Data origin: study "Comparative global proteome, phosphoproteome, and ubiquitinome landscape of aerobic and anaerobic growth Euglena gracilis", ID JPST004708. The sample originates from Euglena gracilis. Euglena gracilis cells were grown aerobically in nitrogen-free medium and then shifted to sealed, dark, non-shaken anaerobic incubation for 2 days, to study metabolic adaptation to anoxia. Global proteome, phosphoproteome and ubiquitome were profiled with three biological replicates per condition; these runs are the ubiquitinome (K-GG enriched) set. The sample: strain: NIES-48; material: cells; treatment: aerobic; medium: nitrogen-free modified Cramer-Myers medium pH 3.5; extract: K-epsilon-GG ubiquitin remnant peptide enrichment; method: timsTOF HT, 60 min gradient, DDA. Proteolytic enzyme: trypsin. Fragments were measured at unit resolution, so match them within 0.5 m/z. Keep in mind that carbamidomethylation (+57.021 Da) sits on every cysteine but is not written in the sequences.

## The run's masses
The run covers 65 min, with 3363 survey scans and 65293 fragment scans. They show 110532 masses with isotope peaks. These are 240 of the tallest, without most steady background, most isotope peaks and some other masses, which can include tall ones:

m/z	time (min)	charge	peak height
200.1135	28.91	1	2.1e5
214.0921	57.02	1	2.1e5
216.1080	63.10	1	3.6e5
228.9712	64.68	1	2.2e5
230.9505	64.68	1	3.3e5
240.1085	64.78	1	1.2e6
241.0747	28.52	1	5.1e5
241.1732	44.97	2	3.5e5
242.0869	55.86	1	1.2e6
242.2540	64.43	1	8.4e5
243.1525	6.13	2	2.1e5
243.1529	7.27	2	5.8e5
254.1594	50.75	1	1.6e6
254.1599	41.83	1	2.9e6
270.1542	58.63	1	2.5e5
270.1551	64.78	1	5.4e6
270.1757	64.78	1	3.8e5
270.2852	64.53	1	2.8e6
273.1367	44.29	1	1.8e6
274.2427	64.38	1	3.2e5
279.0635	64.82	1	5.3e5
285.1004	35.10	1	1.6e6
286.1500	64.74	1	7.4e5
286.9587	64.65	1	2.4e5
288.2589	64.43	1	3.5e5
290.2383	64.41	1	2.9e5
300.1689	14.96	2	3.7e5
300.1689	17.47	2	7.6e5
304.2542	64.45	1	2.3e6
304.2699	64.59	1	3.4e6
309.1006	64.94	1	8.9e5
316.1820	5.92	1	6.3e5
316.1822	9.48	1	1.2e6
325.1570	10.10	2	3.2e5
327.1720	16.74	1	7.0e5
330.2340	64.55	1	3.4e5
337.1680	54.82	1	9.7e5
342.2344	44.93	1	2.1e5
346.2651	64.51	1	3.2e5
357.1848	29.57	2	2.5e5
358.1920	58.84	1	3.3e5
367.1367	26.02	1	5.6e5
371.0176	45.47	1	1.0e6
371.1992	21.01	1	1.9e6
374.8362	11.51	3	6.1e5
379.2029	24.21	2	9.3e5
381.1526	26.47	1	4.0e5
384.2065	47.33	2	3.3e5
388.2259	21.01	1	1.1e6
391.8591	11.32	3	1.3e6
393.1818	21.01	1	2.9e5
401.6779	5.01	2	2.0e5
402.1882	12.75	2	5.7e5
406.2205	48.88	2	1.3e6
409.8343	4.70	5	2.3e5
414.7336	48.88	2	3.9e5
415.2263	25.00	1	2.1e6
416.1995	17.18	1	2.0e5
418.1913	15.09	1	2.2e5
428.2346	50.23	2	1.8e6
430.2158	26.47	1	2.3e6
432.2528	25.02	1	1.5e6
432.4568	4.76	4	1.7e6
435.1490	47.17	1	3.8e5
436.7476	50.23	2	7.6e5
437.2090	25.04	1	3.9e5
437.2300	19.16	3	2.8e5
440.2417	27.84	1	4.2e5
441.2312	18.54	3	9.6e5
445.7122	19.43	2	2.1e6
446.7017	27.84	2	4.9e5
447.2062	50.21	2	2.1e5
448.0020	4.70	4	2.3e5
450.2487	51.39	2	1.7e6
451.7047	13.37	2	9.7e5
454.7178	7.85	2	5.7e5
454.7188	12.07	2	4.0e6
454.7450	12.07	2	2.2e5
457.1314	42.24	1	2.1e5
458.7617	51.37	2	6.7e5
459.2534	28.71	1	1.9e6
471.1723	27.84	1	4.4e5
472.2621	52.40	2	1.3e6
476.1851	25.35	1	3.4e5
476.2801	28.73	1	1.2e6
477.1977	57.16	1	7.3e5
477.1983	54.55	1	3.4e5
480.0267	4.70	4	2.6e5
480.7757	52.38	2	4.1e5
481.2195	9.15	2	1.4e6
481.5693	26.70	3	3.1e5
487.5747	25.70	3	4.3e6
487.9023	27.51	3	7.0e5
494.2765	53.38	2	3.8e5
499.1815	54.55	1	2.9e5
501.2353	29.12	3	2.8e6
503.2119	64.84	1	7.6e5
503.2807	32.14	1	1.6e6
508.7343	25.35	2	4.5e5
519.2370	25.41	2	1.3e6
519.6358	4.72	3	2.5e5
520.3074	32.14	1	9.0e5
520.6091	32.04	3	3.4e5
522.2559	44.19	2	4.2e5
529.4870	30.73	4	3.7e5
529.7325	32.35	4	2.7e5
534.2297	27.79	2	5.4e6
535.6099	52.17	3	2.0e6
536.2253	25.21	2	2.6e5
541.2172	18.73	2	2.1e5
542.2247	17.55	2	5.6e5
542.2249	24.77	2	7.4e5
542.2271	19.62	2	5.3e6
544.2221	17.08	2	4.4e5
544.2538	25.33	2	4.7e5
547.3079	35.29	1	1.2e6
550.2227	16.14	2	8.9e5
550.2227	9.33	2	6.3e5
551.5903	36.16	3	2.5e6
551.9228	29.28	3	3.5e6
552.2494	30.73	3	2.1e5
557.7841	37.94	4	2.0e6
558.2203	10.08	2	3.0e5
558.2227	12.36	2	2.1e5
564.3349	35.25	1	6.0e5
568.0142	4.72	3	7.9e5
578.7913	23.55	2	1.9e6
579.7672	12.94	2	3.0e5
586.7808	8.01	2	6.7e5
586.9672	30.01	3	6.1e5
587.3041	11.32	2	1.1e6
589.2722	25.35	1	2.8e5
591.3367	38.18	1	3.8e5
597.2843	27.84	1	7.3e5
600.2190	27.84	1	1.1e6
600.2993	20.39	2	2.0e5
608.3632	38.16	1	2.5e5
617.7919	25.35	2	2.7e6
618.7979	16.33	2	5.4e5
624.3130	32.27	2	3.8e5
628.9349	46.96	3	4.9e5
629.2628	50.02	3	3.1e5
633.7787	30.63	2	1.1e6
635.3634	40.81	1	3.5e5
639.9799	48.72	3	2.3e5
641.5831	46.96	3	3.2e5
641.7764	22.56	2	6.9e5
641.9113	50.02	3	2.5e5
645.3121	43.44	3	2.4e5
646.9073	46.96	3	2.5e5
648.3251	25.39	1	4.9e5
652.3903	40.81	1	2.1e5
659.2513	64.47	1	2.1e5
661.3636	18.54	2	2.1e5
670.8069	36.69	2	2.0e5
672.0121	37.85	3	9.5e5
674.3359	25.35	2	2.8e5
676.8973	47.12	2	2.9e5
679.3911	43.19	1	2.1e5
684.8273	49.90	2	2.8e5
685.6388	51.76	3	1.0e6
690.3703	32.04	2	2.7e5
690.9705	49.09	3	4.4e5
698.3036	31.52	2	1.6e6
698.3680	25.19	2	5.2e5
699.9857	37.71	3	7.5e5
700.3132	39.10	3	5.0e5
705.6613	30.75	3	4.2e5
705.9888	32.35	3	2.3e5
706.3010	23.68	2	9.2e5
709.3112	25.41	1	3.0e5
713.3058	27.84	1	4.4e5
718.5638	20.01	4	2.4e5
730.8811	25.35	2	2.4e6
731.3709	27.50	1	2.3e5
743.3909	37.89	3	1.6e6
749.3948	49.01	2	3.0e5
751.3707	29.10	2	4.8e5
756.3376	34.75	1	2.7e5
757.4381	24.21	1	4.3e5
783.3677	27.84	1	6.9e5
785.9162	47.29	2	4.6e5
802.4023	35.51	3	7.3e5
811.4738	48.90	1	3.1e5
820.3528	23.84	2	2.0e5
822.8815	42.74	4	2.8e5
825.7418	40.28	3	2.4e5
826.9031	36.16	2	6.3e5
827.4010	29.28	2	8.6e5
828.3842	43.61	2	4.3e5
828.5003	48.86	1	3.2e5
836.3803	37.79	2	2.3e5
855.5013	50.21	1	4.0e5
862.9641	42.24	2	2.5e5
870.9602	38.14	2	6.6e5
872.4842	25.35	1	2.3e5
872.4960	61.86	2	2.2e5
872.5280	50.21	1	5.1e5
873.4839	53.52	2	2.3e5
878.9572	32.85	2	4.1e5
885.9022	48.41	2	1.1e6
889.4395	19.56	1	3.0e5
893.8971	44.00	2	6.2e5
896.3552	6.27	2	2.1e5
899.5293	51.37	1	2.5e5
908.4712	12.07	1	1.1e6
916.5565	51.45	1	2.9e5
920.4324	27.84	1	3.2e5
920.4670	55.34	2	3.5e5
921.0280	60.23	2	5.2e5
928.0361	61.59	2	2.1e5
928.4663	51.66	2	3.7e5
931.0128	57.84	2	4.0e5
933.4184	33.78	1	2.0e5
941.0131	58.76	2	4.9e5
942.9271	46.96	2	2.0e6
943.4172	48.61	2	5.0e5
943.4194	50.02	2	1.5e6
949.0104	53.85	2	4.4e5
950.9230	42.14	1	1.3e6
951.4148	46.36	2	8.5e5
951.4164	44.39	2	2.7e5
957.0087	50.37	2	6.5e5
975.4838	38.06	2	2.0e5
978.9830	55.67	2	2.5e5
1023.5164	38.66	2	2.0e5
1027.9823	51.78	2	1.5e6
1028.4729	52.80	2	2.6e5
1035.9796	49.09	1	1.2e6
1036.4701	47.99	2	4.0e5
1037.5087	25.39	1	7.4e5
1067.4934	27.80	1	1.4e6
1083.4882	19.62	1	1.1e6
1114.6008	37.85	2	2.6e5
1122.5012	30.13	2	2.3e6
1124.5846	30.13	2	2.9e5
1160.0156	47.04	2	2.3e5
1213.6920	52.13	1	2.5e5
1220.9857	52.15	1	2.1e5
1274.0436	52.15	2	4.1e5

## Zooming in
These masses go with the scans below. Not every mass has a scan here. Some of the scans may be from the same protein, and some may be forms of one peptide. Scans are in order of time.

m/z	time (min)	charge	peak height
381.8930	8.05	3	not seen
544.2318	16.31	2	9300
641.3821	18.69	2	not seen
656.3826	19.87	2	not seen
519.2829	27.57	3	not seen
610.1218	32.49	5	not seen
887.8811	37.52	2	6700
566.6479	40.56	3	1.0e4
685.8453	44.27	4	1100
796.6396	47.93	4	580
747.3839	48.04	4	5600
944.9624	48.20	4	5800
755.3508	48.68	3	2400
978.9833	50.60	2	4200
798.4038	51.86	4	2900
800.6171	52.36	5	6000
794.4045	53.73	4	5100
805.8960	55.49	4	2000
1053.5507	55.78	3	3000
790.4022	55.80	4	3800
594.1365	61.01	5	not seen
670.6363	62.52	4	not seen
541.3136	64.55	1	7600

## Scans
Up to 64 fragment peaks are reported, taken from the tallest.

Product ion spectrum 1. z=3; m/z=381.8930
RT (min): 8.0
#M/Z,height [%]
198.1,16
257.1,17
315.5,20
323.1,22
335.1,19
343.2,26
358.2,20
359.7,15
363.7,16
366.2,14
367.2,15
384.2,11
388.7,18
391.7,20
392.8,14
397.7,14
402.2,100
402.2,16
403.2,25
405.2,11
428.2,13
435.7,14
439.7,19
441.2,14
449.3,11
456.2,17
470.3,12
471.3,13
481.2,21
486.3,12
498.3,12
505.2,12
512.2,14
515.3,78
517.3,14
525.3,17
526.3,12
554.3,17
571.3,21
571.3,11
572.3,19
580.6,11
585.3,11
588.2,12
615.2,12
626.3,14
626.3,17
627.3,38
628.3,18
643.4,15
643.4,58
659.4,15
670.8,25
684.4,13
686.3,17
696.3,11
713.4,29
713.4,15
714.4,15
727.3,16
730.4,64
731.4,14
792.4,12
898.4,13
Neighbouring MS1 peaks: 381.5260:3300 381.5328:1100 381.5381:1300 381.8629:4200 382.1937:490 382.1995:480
Candidate sequences: unidentified

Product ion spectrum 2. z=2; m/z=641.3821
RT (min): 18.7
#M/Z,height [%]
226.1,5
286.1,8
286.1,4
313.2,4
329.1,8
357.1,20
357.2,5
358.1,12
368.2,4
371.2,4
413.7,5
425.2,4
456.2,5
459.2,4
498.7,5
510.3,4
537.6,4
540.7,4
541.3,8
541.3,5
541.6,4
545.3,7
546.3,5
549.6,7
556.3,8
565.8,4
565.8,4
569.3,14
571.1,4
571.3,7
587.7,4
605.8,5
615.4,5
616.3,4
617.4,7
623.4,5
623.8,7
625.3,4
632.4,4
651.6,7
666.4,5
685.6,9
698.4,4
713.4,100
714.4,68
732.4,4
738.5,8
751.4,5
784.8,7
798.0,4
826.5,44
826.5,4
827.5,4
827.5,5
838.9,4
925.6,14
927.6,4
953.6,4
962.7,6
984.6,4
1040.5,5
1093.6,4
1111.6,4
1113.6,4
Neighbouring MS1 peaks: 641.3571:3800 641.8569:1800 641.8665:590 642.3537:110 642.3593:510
Candidate sequences:
  AVGEVLPAVK[GG]GK (0.75)
  AVGEVLPAVKGK[GG] (0.25)
Too few site-determining ions to place the modification firmly.
Protein: Glyceraldehyde-3-phosphate dehydrogenase (gapC, Q43311, Euglena gracilis)
Ions assigned for the leading candidate: 329.1 is a4+; 357.1 is b4+; 413.7 is y7++; 456.2 is b5+; 541.3 is a6+; 545.3 is y4+; 556.3 is y10++; 569.3 is b6+; 605.8 is y11++; 616.3 is y5+; 666.4 is b7+; 713.4 is y6+; 826.5 is y7+; 925.6 is y8+; 1093.6 is y10-H2O+; 1111.6 is y10+

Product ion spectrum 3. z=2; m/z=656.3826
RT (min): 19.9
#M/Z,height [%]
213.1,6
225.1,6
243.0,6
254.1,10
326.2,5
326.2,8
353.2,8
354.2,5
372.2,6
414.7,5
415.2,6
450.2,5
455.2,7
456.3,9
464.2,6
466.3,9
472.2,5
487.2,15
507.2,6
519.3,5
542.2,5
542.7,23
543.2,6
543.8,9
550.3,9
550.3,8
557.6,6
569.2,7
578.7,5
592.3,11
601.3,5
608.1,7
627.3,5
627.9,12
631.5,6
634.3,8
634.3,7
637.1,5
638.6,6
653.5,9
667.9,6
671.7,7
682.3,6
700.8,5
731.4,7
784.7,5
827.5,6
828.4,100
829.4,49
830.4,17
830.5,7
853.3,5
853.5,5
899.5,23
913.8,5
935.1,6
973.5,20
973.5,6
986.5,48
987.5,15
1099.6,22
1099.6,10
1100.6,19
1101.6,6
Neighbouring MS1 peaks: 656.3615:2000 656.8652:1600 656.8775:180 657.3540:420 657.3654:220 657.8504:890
Candidate sequences:
  VIISAPGK[GG]GDLK (0.80)
  VIISAPGKGDLK[GG] (0.15)
Too few site-determining ions to place the modification firmly.
Protein: Glyceraldehyde-3-phosphate dehydrogenase (gapC, Q43311, Euglena gracilis)
Ions assigned for the leading candidate: 213.1 is b2+; 326.2 is b3+; 414.7 is y7++; 450.2 is y8++; 456.3 is a5+; 466.3 is b5-H2O+; 550.3 is y10++; 731.4 is y6+; 828.4 is y7+; 829.4 is y7+ isotope; 899.5 is y8+; 986.5 is y9+; 987.5 is y9+ isotope; 1099.6 is y10+

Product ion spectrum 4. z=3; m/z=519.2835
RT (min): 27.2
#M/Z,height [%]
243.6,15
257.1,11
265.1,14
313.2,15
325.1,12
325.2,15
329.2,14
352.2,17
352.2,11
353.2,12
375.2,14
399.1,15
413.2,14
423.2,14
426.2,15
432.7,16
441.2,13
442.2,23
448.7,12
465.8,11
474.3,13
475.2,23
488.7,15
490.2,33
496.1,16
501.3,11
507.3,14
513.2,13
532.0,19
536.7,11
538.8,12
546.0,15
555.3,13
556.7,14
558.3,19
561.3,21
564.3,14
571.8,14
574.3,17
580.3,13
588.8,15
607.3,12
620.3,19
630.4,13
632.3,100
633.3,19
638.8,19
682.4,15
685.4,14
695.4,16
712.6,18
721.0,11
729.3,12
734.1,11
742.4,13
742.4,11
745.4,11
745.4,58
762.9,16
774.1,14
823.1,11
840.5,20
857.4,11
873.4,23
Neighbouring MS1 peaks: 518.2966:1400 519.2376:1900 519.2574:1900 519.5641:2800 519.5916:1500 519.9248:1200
Candidate sequences: not identified

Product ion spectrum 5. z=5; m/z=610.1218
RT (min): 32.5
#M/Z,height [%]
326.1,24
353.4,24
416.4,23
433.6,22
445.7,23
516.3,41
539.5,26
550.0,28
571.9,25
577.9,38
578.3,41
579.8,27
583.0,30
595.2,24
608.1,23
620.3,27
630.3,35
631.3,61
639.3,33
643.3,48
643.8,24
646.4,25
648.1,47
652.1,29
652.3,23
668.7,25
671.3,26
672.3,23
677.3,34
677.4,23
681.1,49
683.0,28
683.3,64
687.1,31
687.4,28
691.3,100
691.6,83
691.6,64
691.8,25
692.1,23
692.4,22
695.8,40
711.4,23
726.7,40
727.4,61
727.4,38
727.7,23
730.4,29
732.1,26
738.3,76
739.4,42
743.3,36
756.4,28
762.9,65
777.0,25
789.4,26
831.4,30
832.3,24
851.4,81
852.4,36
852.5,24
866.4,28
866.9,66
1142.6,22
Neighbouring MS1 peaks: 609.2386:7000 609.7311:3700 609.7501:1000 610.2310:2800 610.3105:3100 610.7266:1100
Candidate sequences:
  EGVGVEKGLMTTIHAYTATQKTVDGPSKK (0.90)
Protein: Glyceraldehyde-3-phosphate dehydrogenase (gapC, Q43311, Euglena gracilis)
Ions assigned: 416.4 is y8++; 516.3 is y5+; 578.3 is y16+++; 631.3 is y6+; 671.3 is a7+; 683.3 is y19+++; 727.4 is b14++; 730.4 is y7+; 756.4 is b8+; 762.9 is y14++ or b15++; 831.4 is y8+; 866.9 is y16++

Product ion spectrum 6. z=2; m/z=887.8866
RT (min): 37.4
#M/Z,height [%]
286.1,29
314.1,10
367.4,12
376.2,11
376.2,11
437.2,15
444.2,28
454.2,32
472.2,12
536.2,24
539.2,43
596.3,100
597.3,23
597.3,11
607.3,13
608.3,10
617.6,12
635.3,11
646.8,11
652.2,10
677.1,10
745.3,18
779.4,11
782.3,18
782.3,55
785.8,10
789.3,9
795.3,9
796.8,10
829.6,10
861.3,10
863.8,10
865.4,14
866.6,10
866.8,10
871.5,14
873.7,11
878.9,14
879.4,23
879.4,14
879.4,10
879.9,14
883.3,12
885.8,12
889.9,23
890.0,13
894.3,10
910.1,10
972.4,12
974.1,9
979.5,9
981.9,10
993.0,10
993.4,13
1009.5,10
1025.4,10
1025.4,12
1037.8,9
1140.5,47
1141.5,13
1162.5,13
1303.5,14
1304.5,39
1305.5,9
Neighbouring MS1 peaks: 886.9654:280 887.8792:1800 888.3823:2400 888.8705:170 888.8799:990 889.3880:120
Candidate sequences:
  VVSWYDNEWGYSNR (0.99)
Protein: Glyceraldehyde-3-phosphate dehydrogenase (gapC, Q43311, Euglena gracilis)
Ions assigned: 286.1 is b3+; 376.2 is y3+; 444.2 is a4+; 454.2 is b4-H2O+; 472.2 is b4+; 539.2 is y4+; 596.3 is y5+; 597.3 is y5+ isotope; 607.3 is a5+; 635.3 is b5+; 652.2 is y10++; 745.3 is y11++; 782.3 is y6+; 878.9 is parent-H2O++; 894.3 is y7-NH3+; 993.4 is b8+; 1025.4 is y8+; 1140.5 is y9+; 1141.5 is y9+ isotope; 1162.5 is b9-NH3+; 1303.5 is y10+

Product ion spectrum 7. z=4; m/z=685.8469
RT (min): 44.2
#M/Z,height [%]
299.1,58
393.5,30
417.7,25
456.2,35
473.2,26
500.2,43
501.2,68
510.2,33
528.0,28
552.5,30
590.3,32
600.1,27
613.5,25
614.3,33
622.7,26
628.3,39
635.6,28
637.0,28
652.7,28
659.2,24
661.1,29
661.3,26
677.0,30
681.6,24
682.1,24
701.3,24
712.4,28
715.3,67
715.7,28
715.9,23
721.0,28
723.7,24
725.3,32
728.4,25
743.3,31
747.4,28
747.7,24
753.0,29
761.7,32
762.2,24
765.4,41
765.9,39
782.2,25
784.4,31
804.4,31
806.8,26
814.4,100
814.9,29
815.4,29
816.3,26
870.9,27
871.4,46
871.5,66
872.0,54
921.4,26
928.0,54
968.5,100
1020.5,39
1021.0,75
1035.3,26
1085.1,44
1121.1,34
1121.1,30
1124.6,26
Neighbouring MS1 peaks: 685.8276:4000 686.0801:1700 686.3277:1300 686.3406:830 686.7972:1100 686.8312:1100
Candidate sequences:
  SDANLAEADIIVVNGHEIKCIMATR (0.90)
Protein: Glyceraldehyde-3-phosphate dehydrogenase (gapC, Q43311, Euglena gracilis)
Ions assigned: 473.2 is a5+; 501.2 is b5+; 681.6 is parent-H2O++++; 701.3 is b7+; 715.3 is y12++; 747.7 is y20+++; 765.4 is y13++; 814.4 is y14++; 871.5 is y15++; 928.0 is y16++; 1021.0 is y18++; 1085.1 is y19++; 1121.1 is y20++

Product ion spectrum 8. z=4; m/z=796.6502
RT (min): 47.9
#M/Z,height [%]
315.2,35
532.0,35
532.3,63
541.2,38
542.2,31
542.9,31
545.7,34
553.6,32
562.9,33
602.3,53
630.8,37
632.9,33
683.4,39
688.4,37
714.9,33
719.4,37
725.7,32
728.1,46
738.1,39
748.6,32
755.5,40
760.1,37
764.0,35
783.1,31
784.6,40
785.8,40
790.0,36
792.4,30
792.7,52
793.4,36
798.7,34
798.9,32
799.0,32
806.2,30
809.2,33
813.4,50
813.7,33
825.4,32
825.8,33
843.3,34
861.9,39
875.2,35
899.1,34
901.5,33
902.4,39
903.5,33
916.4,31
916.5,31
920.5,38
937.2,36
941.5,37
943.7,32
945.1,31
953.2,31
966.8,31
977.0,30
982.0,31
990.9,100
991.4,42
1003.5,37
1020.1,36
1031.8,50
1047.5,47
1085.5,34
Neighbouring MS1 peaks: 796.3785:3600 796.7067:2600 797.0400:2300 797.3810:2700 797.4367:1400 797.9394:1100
Candidate sequences:
  KASQTYLKGILGFTDEELVSTDFVHDNR (0.90)
Protein: Glyceraldehyde-3-phosphate dehydrogenase (gapC, Q43311, Euglena gracilis)
Ions assigned: 541.2 is y4+; 902.4 is y7+; 920.5 is b8+; 941.5 is b17++; 990.9 is y17++; 1003.5 is y8+; 1047.5 is y18++ or b19++

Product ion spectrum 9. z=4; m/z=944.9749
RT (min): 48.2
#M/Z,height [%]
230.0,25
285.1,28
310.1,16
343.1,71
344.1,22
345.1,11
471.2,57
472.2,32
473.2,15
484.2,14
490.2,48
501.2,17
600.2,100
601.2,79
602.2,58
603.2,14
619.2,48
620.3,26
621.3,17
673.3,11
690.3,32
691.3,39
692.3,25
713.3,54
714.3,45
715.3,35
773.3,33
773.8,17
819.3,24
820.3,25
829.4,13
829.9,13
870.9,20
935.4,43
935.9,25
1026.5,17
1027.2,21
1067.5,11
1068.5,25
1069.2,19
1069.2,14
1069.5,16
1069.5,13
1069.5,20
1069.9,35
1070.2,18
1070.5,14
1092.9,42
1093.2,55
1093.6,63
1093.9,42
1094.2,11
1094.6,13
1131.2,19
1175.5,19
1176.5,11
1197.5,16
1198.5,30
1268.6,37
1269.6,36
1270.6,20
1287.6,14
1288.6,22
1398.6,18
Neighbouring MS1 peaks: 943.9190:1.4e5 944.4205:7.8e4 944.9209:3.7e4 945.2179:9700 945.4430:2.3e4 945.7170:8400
Candidate sequences:
  SDANLAEADIIVVNGHEIKCIMATRNPEDLPWGK (0.60)
  another sequence or form (0.40)
Protein: Glyceraldehyde-3-phosphate dehydrogenase (gapC, Q43311, Euglena gracilis), if the peptide is right
Ions assigned: 471.2 is y8++; 484.2 is b5-NH3+; 501.2 is b5+; 600.2 is y5+; 673.3 is a7+; 1026.5 is y27+++; 1069.5 is y28+++; 1093.2 is y29+++; 1197.5 is b22++

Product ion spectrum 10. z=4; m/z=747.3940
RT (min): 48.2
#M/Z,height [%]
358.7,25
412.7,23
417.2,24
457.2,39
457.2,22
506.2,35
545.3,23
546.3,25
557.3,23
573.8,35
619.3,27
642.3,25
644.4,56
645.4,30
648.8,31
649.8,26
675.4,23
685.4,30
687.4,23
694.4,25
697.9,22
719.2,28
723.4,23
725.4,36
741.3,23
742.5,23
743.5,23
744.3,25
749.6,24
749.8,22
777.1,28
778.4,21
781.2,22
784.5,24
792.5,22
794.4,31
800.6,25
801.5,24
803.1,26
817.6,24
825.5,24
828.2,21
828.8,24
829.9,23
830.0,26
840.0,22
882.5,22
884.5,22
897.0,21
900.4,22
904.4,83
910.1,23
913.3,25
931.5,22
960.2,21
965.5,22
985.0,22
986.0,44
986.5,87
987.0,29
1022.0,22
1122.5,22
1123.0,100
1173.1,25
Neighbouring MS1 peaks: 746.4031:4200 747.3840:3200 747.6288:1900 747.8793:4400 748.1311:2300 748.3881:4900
Candidate sequences:
  RLFKVVSWYDNEWGYSNRVVDLLK (0.85)
  another sequence or form (0.15)
Protein: Glyceraldehyde-3-phosphate dehydrogenase (gapC, Q43311, Euglena gracilis)
Ions assigned: 417.2 is b3+; 545.3 is b4+; 644.4 is b5+; 645.4 is b5+ isotope; 648.8 is b15+++; 725.4 is y12++; 743.5 is b6+; 825.5 is y7-NH3+; 904.4 is y15++; 986.5 is y16++; 1123.0 is y18++

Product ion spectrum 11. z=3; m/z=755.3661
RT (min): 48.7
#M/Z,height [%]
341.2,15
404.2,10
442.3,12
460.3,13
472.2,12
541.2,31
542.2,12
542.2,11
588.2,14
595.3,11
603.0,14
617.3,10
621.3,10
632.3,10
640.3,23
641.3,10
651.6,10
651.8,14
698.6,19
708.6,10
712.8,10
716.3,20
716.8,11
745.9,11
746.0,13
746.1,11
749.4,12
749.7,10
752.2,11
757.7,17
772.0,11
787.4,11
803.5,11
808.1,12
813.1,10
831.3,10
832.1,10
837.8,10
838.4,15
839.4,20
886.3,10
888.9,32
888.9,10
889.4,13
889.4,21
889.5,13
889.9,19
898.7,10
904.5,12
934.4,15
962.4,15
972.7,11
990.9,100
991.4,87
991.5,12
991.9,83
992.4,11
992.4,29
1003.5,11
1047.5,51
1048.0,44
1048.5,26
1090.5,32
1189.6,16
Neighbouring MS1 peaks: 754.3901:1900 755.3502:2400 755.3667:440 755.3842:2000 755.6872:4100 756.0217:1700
Relative to scan 8, this peptide measures about 919.50 Da lighter. Shared peaks include scan 8's y4+, y8+ and y17++.
Candidate sequences:
  GILGFTDEELVSTDFVHDNR (0.99)
Protein: Glyceraldehyde-3-phosphate dehydrogenase (gapC, Q43311, Euglena gracilis)
Ions assigned: 341.2 is b4+; 404.2 is y3+; 460.3 is a5+; 541.2 is y4+; 542.2 is y4+ isotope; 595.3 is y10++; 640.3 is y5+; 641.3 is y5+ isotope; 651.8 is y11++; 716.3 is y12++; 749.4 is parent-H2O+++; 787.4 is y6+; 813.1 is b15++; 838.4 is y14++; 888.9 is y15++; 934.4 is a9+; 962.4 is b9+ or y16++; 990.9 is y17++; 1003.5 is y8+; 1047.5 is y18++; 1090.5 is y9+; 1189.6 is y10+

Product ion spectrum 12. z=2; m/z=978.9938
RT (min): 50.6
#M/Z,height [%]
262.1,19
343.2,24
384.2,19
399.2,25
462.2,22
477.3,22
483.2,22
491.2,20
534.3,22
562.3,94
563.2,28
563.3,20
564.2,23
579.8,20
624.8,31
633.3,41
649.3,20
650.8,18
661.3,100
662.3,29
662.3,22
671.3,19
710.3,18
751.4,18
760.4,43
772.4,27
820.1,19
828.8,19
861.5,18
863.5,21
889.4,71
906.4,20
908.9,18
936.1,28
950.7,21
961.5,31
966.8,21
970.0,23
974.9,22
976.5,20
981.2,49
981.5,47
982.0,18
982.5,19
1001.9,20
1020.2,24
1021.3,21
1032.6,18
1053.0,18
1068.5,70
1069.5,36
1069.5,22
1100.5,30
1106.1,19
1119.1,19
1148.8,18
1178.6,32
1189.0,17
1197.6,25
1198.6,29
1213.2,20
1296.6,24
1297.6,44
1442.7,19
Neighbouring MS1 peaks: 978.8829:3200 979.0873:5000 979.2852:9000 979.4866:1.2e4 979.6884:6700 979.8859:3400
Candidate sequences:
  LGVEYVVESTGLFTEADK (0.99)
Protein: Glyceraldehyde-3-phosphate dehydrogenase (gapC, Q43311, Euglena gracilis)
Ions assigned: 262.1 is y2+; 399.2 is b4+; 462.2 is y4+; 491.2 is y9++; 534.3 is a5+; 562.3 is b5+; 563.2 is y5+; 633.3 is a6+; 661.3 is b6+; 662.3 is b6+ isotope; 710.3 is y6+; 760.4 is b7+; 861.5 is a8+; 863.5 is y8-NH3+; 889.4 is b8+; 970.0 is parent-H2O++; 976.5 is b9+; 981.5 is y9+; 1068.5 is y10+; 1069.5 is y10+ isotope; 1197.6 is y11+; 1296.6 is y12+

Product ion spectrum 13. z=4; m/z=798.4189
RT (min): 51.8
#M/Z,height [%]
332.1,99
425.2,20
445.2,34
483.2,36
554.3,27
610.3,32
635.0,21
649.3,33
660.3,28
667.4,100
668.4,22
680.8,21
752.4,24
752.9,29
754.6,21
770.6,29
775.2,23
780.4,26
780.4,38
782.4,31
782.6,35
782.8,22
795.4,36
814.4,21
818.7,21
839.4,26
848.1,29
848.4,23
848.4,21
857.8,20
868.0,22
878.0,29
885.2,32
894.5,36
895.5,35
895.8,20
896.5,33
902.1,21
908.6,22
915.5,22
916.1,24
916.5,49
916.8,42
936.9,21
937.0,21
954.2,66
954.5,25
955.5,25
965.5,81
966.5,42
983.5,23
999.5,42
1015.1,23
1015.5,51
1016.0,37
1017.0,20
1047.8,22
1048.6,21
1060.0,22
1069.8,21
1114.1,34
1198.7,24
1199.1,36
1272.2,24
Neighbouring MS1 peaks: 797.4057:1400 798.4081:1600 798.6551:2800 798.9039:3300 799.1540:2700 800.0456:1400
Candidate sequences:
  LAM[Oxidation]IGM[Oxidation]FGLEVQNHVTAQGPVANLIEHLR (0.99)
Protein: Chloroplast light-harvesting complex I protein (Lhca5, A8HPC6, Euglena gracilis)
Ions assigned: 332.1 is b3+; 425.2 is y3+; 445.2 is b4+; 483.2 is y8++; 554.3 is y4+; 649.3 is b6+; 667.4 is y5+; 668.4 is y5+ isotope; 780.4 is y6+; 848.1 is y23+++; 878.0 is y16++; 894.5 is y7+; 916.5 is y25+++; 954.2 is y26+++; 965.5 is y8+; 999.5 is y18++; 1015.5 is b19++

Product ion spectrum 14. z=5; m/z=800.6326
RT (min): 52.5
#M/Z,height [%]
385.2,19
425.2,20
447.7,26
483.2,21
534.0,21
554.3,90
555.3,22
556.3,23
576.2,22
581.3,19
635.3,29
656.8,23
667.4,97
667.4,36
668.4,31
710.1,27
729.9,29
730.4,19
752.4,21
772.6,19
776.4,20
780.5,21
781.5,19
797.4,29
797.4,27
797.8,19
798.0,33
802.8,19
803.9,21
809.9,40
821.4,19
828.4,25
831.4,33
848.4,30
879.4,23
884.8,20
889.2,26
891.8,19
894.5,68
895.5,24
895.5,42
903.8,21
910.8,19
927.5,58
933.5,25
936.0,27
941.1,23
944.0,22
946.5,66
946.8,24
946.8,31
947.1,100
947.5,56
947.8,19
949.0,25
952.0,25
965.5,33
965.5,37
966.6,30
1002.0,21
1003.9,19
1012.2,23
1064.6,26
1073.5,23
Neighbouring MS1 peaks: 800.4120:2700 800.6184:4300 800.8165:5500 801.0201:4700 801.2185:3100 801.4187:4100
Candidate sequences:
  AAEIKNGRLAMIGMFGLEVQNHVTAQGPVANLIEHLR selected as M+1 (0.45)
  AAEIKN[Deamidated]GRLAMIGMFGLEVQNHVTAQGPVANLIEHLR (0.30)
  AAEIKNGRLAMIGMFGLEVQNHVTAQ[Deamidated]GPVANLIEHLR (0.05)
  another sequence or form (0.20)
Protein: Chloroplast light-harvesting complex I protein (Lhca5, A8HPC6, Euglena gracilis)
Ions assigned for the leading candidate: 385.2 is b4+; 425.2 is y3+; 447.7 is y7++; 483.2 is y8++; 554.3 is y4+; 555.3 is y4+ isotope; 581.3 is y10++; 635.3 is b18+++ or b12++; 667.4 is y5+; 780.5 is y6+; 831.4 is b16++; 848.4 is y23+++; 894.5 is y7+; 895.5 is y7+ isotope; 927.5 is b26+++; 946.5 is b27+++; 952.0 is b18++; 965.5 is y8+; 1002.0 is b19++; 1064.6 is y9+

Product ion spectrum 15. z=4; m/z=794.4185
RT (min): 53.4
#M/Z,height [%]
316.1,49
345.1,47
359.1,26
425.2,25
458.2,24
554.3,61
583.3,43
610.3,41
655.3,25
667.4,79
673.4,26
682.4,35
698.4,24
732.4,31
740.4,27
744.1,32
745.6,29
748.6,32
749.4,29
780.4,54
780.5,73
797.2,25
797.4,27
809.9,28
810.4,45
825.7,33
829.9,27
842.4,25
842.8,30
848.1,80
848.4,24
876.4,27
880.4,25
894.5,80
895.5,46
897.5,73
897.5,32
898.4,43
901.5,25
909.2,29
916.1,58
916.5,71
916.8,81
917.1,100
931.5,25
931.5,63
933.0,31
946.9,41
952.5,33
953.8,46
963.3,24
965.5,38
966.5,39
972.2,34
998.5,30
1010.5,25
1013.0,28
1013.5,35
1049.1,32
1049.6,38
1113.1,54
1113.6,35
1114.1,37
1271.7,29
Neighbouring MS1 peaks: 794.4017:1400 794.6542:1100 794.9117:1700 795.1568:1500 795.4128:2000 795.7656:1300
Against scan 13, this peptide measures about 16.00 Da lighter. Shared peaks include that scan's y4+, y5+, y6+, y7+, y8+, y23+++, y25+++ and y26+++. Shifted by that mass: scan 13's b3+ to 316.1.
Candidate sequences:
  LAMIGM[Oxidation]FGLEVQNHVTAQGPVANLIEHLR (0.60)
  LAM[Oxidation]IGMFGLEVQNHVTAQGPVANLIEHLR (0.35)
Too few site-determining ions to place the modification firmly.
Protein: Chloroplast light-harvesting complex I protein (Lhca5, A8HPC6, Euglena gracilis)
Ions assigned for the leading candidate: 316.1 is b3+; 425.2 is y3+; 458.2 is a5+; 554.3 is y4+; 667.4 is y5+; 780.5 is y6+; 809.9 is y15++; 848.1 is y23+++; 876.4 is y7-H2O+; 894.5 is y7+; 895.5 is y7+ isotope; 897.5 is y24+++; 916.5 is y25+++; 953.8 is y26+++; 963.3 is b27+++; 965.5 is y8+; 1049.1 is y19++; 1113.1 is y20++; 1271.7 is y23++

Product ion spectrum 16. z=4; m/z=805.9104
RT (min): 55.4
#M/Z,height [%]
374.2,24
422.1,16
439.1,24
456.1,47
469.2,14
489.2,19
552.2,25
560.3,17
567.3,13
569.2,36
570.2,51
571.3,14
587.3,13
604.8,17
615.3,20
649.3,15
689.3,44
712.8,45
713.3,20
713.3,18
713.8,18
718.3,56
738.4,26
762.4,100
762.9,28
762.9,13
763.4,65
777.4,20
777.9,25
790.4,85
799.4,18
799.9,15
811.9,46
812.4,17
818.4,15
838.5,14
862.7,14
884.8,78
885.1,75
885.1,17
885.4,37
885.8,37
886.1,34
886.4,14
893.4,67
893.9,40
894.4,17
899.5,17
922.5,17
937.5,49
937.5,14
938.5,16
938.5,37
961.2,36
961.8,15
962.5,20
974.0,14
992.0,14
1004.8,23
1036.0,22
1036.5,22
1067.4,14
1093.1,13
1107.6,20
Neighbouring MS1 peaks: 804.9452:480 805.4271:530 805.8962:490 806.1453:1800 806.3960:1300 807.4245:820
Candidate sequences:
  NPEDLPWGKLGVEYVVESTGLFTEADKAR (0.99)
Protein: Glyceraldehyde-3-phosphate dehydrogenase (gapC, Q43311, Euglena gracilis)
Ions assigned: 374.2 is y3+; 439.1 is b4-NH3+; 456.1 is b4+; 469.2 is y8++; 489.2 is y4+; 552.2 is b5-NH3+; 560.3 is y5+; 569.2 is b5+; 604.8 is y11++ or b11++; 649.3 is b6-NH3+; 689.3 is y6+; 712.8 is y13++; 718.3 is b13++; 762.4 is y14++; 790.4 is y7+; 799.9 is b14++; 811.9 is y15++; 893.4 is y16++; 899.5 is b16++; 937.5 is y8+; 961.2 is y26+++; 1036.0 is y19++; 1093.1 is y20++; 1107.6 is y10+

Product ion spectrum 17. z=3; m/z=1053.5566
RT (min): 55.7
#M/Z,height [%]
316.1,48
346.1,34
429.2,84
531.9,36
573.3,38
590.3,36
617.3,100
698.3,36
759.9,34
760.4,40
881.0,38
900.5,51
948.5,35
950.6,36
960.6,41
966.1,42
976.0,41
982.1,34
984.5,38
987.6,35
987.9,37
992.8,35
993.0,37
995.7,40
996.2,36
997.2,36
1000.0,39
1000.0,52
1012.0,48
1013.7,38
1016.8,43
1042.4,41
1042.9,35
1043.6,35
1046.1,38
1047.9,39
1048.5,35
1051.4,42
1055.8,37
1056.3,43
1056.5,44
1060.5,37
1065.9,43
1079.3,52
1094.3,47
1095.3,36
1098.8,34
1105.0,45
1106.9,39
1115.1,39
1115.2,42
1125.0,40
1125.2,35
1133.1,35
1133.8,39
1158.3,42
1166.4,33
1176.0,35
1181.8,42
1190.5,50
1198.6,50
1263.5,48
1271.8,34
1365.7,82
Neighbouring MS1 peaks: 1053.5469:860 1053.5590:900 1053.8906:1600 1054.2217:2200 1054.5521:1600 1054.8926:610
Candidate sequences:
  LAMIGMFGLEVQNHVTAQGPVANLIEHLR (0.90)
Protein: Chloroplast light-harvesting complex I protein (Lhca5, A8HPC6, Euglena gracilis)
Ions assigned: 316.1 is b3+; 429.2 is b4+; 617.3 is b6+; 760.4 is y14++; 1000.0 is b19++; 1133.1 is b22++; 1190.5 is b23++; 1198.6 is y22++; 1271.8 is y23++; 1365.7 is y25++

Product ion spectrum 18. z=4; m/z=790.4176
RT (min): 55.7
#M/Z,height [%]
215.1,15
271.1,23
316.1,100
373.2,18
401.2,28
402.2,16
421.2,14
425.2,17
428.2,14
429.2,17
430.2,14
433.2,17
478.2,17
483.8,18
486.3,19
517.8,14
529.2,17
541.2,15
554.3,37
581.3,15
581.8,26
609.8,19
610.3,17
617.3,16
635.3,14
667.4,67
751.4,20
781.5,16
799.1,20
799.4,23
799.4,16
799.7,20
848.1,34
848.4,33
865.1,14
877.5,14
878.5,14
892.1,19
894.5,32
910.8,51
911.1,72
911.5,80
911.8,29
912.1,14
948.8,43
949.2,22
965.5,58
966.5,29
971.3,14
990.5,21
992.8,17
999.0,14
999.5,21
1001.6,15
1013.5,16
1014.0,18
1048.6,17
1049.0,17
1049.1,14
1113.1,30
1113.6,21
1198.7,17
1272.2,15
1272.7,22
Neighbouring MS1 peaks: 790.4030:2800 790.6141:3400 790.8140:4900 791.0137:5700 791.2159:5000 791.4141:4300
Same neutral mass as scan 17, at another charge and at about the same time. The peaks in common include that scan's b3+, b4+ and b6+.
Candidate sequences:
  LAMIGMFGLEVQNHVTAQGPVANLIEHLR (0.99)
Protein: Chloroplast light-harvesting complex I protein (Lhca5, A8HPC6, Euglena gracilis)
Ions assigned: 271.1 is y2-NH3+; 316.1 is b3+; 401.2 is a4+; 425.2 is y3+; 429.2 is b4+; 486.3 is b5+; 554.3 is y4+; 581.3 is y10++; 609.8 is y11++; 617.3 is b6+; 667.4 is y5+; 799.4 is y22+++; 848.1 is y23+++; 877.5 is y7-NH3+; 892.1 is y24+++; 894.5 is y7+; 911.1 is y25+++; 948.8 is y26+++; 965.5 is y8+; 966.5 is y8+ isotope; 971.3 is b18++; 999.0 is y18++; 1049.0 is y19++; 1113.1 is y20++; 1272.7 is b12-H2O+

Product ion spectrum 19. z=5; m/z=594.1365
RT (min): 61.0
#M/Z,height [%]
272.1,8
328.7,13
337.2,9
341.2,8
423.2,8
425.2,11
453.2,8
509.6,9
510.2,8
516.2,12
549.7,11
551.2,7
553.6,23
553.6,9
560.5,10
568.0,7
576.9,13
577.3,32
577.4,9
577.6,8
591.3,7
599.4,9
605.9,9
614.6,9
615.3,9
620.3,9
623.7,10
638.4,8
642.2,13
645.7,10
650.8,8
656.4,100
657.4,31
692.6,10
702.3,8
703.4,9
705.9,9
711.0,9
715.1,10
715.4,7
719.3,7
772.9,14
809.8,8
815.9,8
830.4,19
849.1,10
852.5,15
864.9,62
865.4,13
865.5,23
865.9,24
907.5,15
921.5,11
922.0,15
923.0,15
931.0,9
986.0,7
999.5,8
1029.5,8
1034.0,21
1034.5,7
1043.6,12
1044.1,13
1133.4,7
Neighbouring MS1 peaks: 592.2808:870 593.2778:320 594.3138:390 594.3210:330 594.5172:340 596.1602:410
Candidate sequences:
  MRVSEVFHARLSMLAIVGSILPELLGK (0.90)
Protein: Chloroplast light-harvesting complex I protein (Lhca5, A8HPC6, Euglena gracilis)
Ions assigned: 328.7 is y6++; 425.2 is b7++; 577.3 is b15+++; 638.4 is y6-H2O+; 656.4 is y6+; 657.4 is y6+ isotope; 702.3 is b6+; 772.9 is b13++; 864.9 is b15++; 921.5 is b16++; 999.5 is b18++; 1029.5 is a9+; 1043.6 is b19++; 1133.4 is y21++

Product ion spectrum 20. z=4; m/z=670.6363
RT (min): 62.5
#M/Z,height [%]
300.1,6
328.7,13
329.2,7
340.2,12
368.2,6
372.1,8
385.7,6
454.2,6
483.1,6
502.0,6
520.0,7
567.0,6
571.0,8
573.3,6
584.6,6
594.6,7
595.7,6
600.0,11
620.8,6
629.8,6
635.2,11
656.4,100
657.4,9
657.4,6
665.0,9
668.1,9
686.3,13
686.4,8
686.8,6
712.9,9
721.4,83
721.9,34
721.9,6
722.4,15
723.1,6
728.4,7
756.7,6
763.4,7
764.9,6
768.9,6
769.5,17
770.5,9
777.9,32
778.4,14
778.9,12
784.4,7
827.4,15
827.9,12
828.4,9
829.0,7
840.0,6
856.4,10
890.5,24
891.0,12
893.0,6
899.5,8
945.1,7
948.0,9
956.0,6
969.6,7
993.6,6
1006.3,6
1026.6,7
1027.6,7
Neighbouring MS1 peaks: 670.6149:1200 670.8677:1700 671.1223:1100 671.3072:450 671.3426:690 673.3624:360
Against scan 19, this peptide measures about 287.13 Da lighter. The peaks in common include scan 19's y6+ and y6++. Shifted by that mass, divided by the ion's charge: that scan's b15++ to 721.4 (b13++ here), b16++ to 778.4 (b14++ here), b18++ to 856.4 (b16++ here).
Candidate sequences:
  VSEVFHARLSMLAIVGSILPELLGK (0.90)
Protein: Chloroplast light-harvesting complex I protein (Lhca5, A8HPC6, Euglena gracilis)
Ions assigned: 328.7 is y6++; 656.4 is y6+; 657.4 is y6+ isotope; 686.3 is b12++; 721.4 is b13++; 769.5 is y7+; 778.4 is b14++; 827.4 is b15++; 856.4 is b16++; 890.5 is b17-H2O++; 899.5 is b17++; 969.6 is y9+; 1026.6 is y10+

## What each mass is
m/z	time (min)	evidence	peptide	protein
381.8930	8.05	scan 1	no label	-
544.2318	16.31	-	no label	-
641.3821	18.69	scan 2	AVGEVLPAVK[GG]GK (site uncertain)	gapC
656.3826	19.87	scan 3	VIISAPGK[GG]GDLK (site uncertain)	gapC
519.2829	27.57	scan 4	no label	-
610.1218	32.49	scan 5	EGVGVEKGLMTTIHAYTATQKTVDGPSKK	gapC
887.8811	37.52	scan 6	VVSWYDNEWGYSNR	gapC
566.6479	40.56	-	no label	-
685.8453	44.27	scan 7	SDANLAEADIIVVNGHEIKCIMATR	gapC
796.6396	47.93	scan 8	KASQTYLKGILGFTDEELVSTDFVHDNR	gapC
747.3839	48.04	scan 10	RLFKVVSWYDNEWGYSNRVVDLLK	gapC
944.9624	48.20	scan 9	SDANLAEADIIVVNGHEIKCIMATRNPEDLPWGK (uncertain)	gapC, if the peptide is right
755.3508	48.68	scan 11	GILGFTDEELVSTDFVHDNR	gapC
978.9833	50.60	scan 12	LGVEYVVESTGLFTEADK	gapC
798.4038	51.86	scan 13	LAM[Oxidation]IGM[Oxidation]FGLEVQNHVTAQGPVANLIEHLR	Lhca5
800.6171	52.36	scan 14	AAEIKNGRLAMIGMFGLEVQNHVTAQGPVANLIEHLR selected as M+1 (modification uncertain)	Lhca5
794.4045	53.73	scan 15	LAMIGM[Oxidation]FGLEVQNHVTAQGPVANLIEHLR (site uncertain)	Lhca5
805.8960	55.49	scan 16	NPEDLPWGKLGVEYVVESTGLFTEADKAR	gapC
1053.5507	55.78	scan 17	LAMIGMFGLEVQNHVTAQGPVANLIEHLR	Lhca5
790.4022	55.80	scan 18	LAMIGMFGLEVQNHVTAQGPVANLIEHLR	Lhca5
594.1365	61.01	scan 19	MRVSEVFHARLSMLAIVGSILPELLGK	Lhca5
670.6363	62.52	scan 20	VSEVFHARLSMLAIVGSILPELLGK	Lhca5
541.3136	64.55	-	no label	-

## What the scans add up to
- Scans 2, 3, 5, 6, 7, 8, 10, 11, 12 and 16: 10 peptides of Glyceraldehyde-3-phosphate dehydrogenase (gapC, Q43311, Euglena gracilis). These scans cover residues 69-122, 132-143, 181-209, 231-242, 279-306 and 325-348 of its 353 residues. Scan 9 may belong here too.
- Scans 13, 14, 15, 17, 18, 19 and 20: 4 peptides of Chloroplast light-harvesting complex I protein (Lhca5, A8HPC6, Euglena gracilis). These scans cover residues 689-725 and 791-817 of its 926 residues.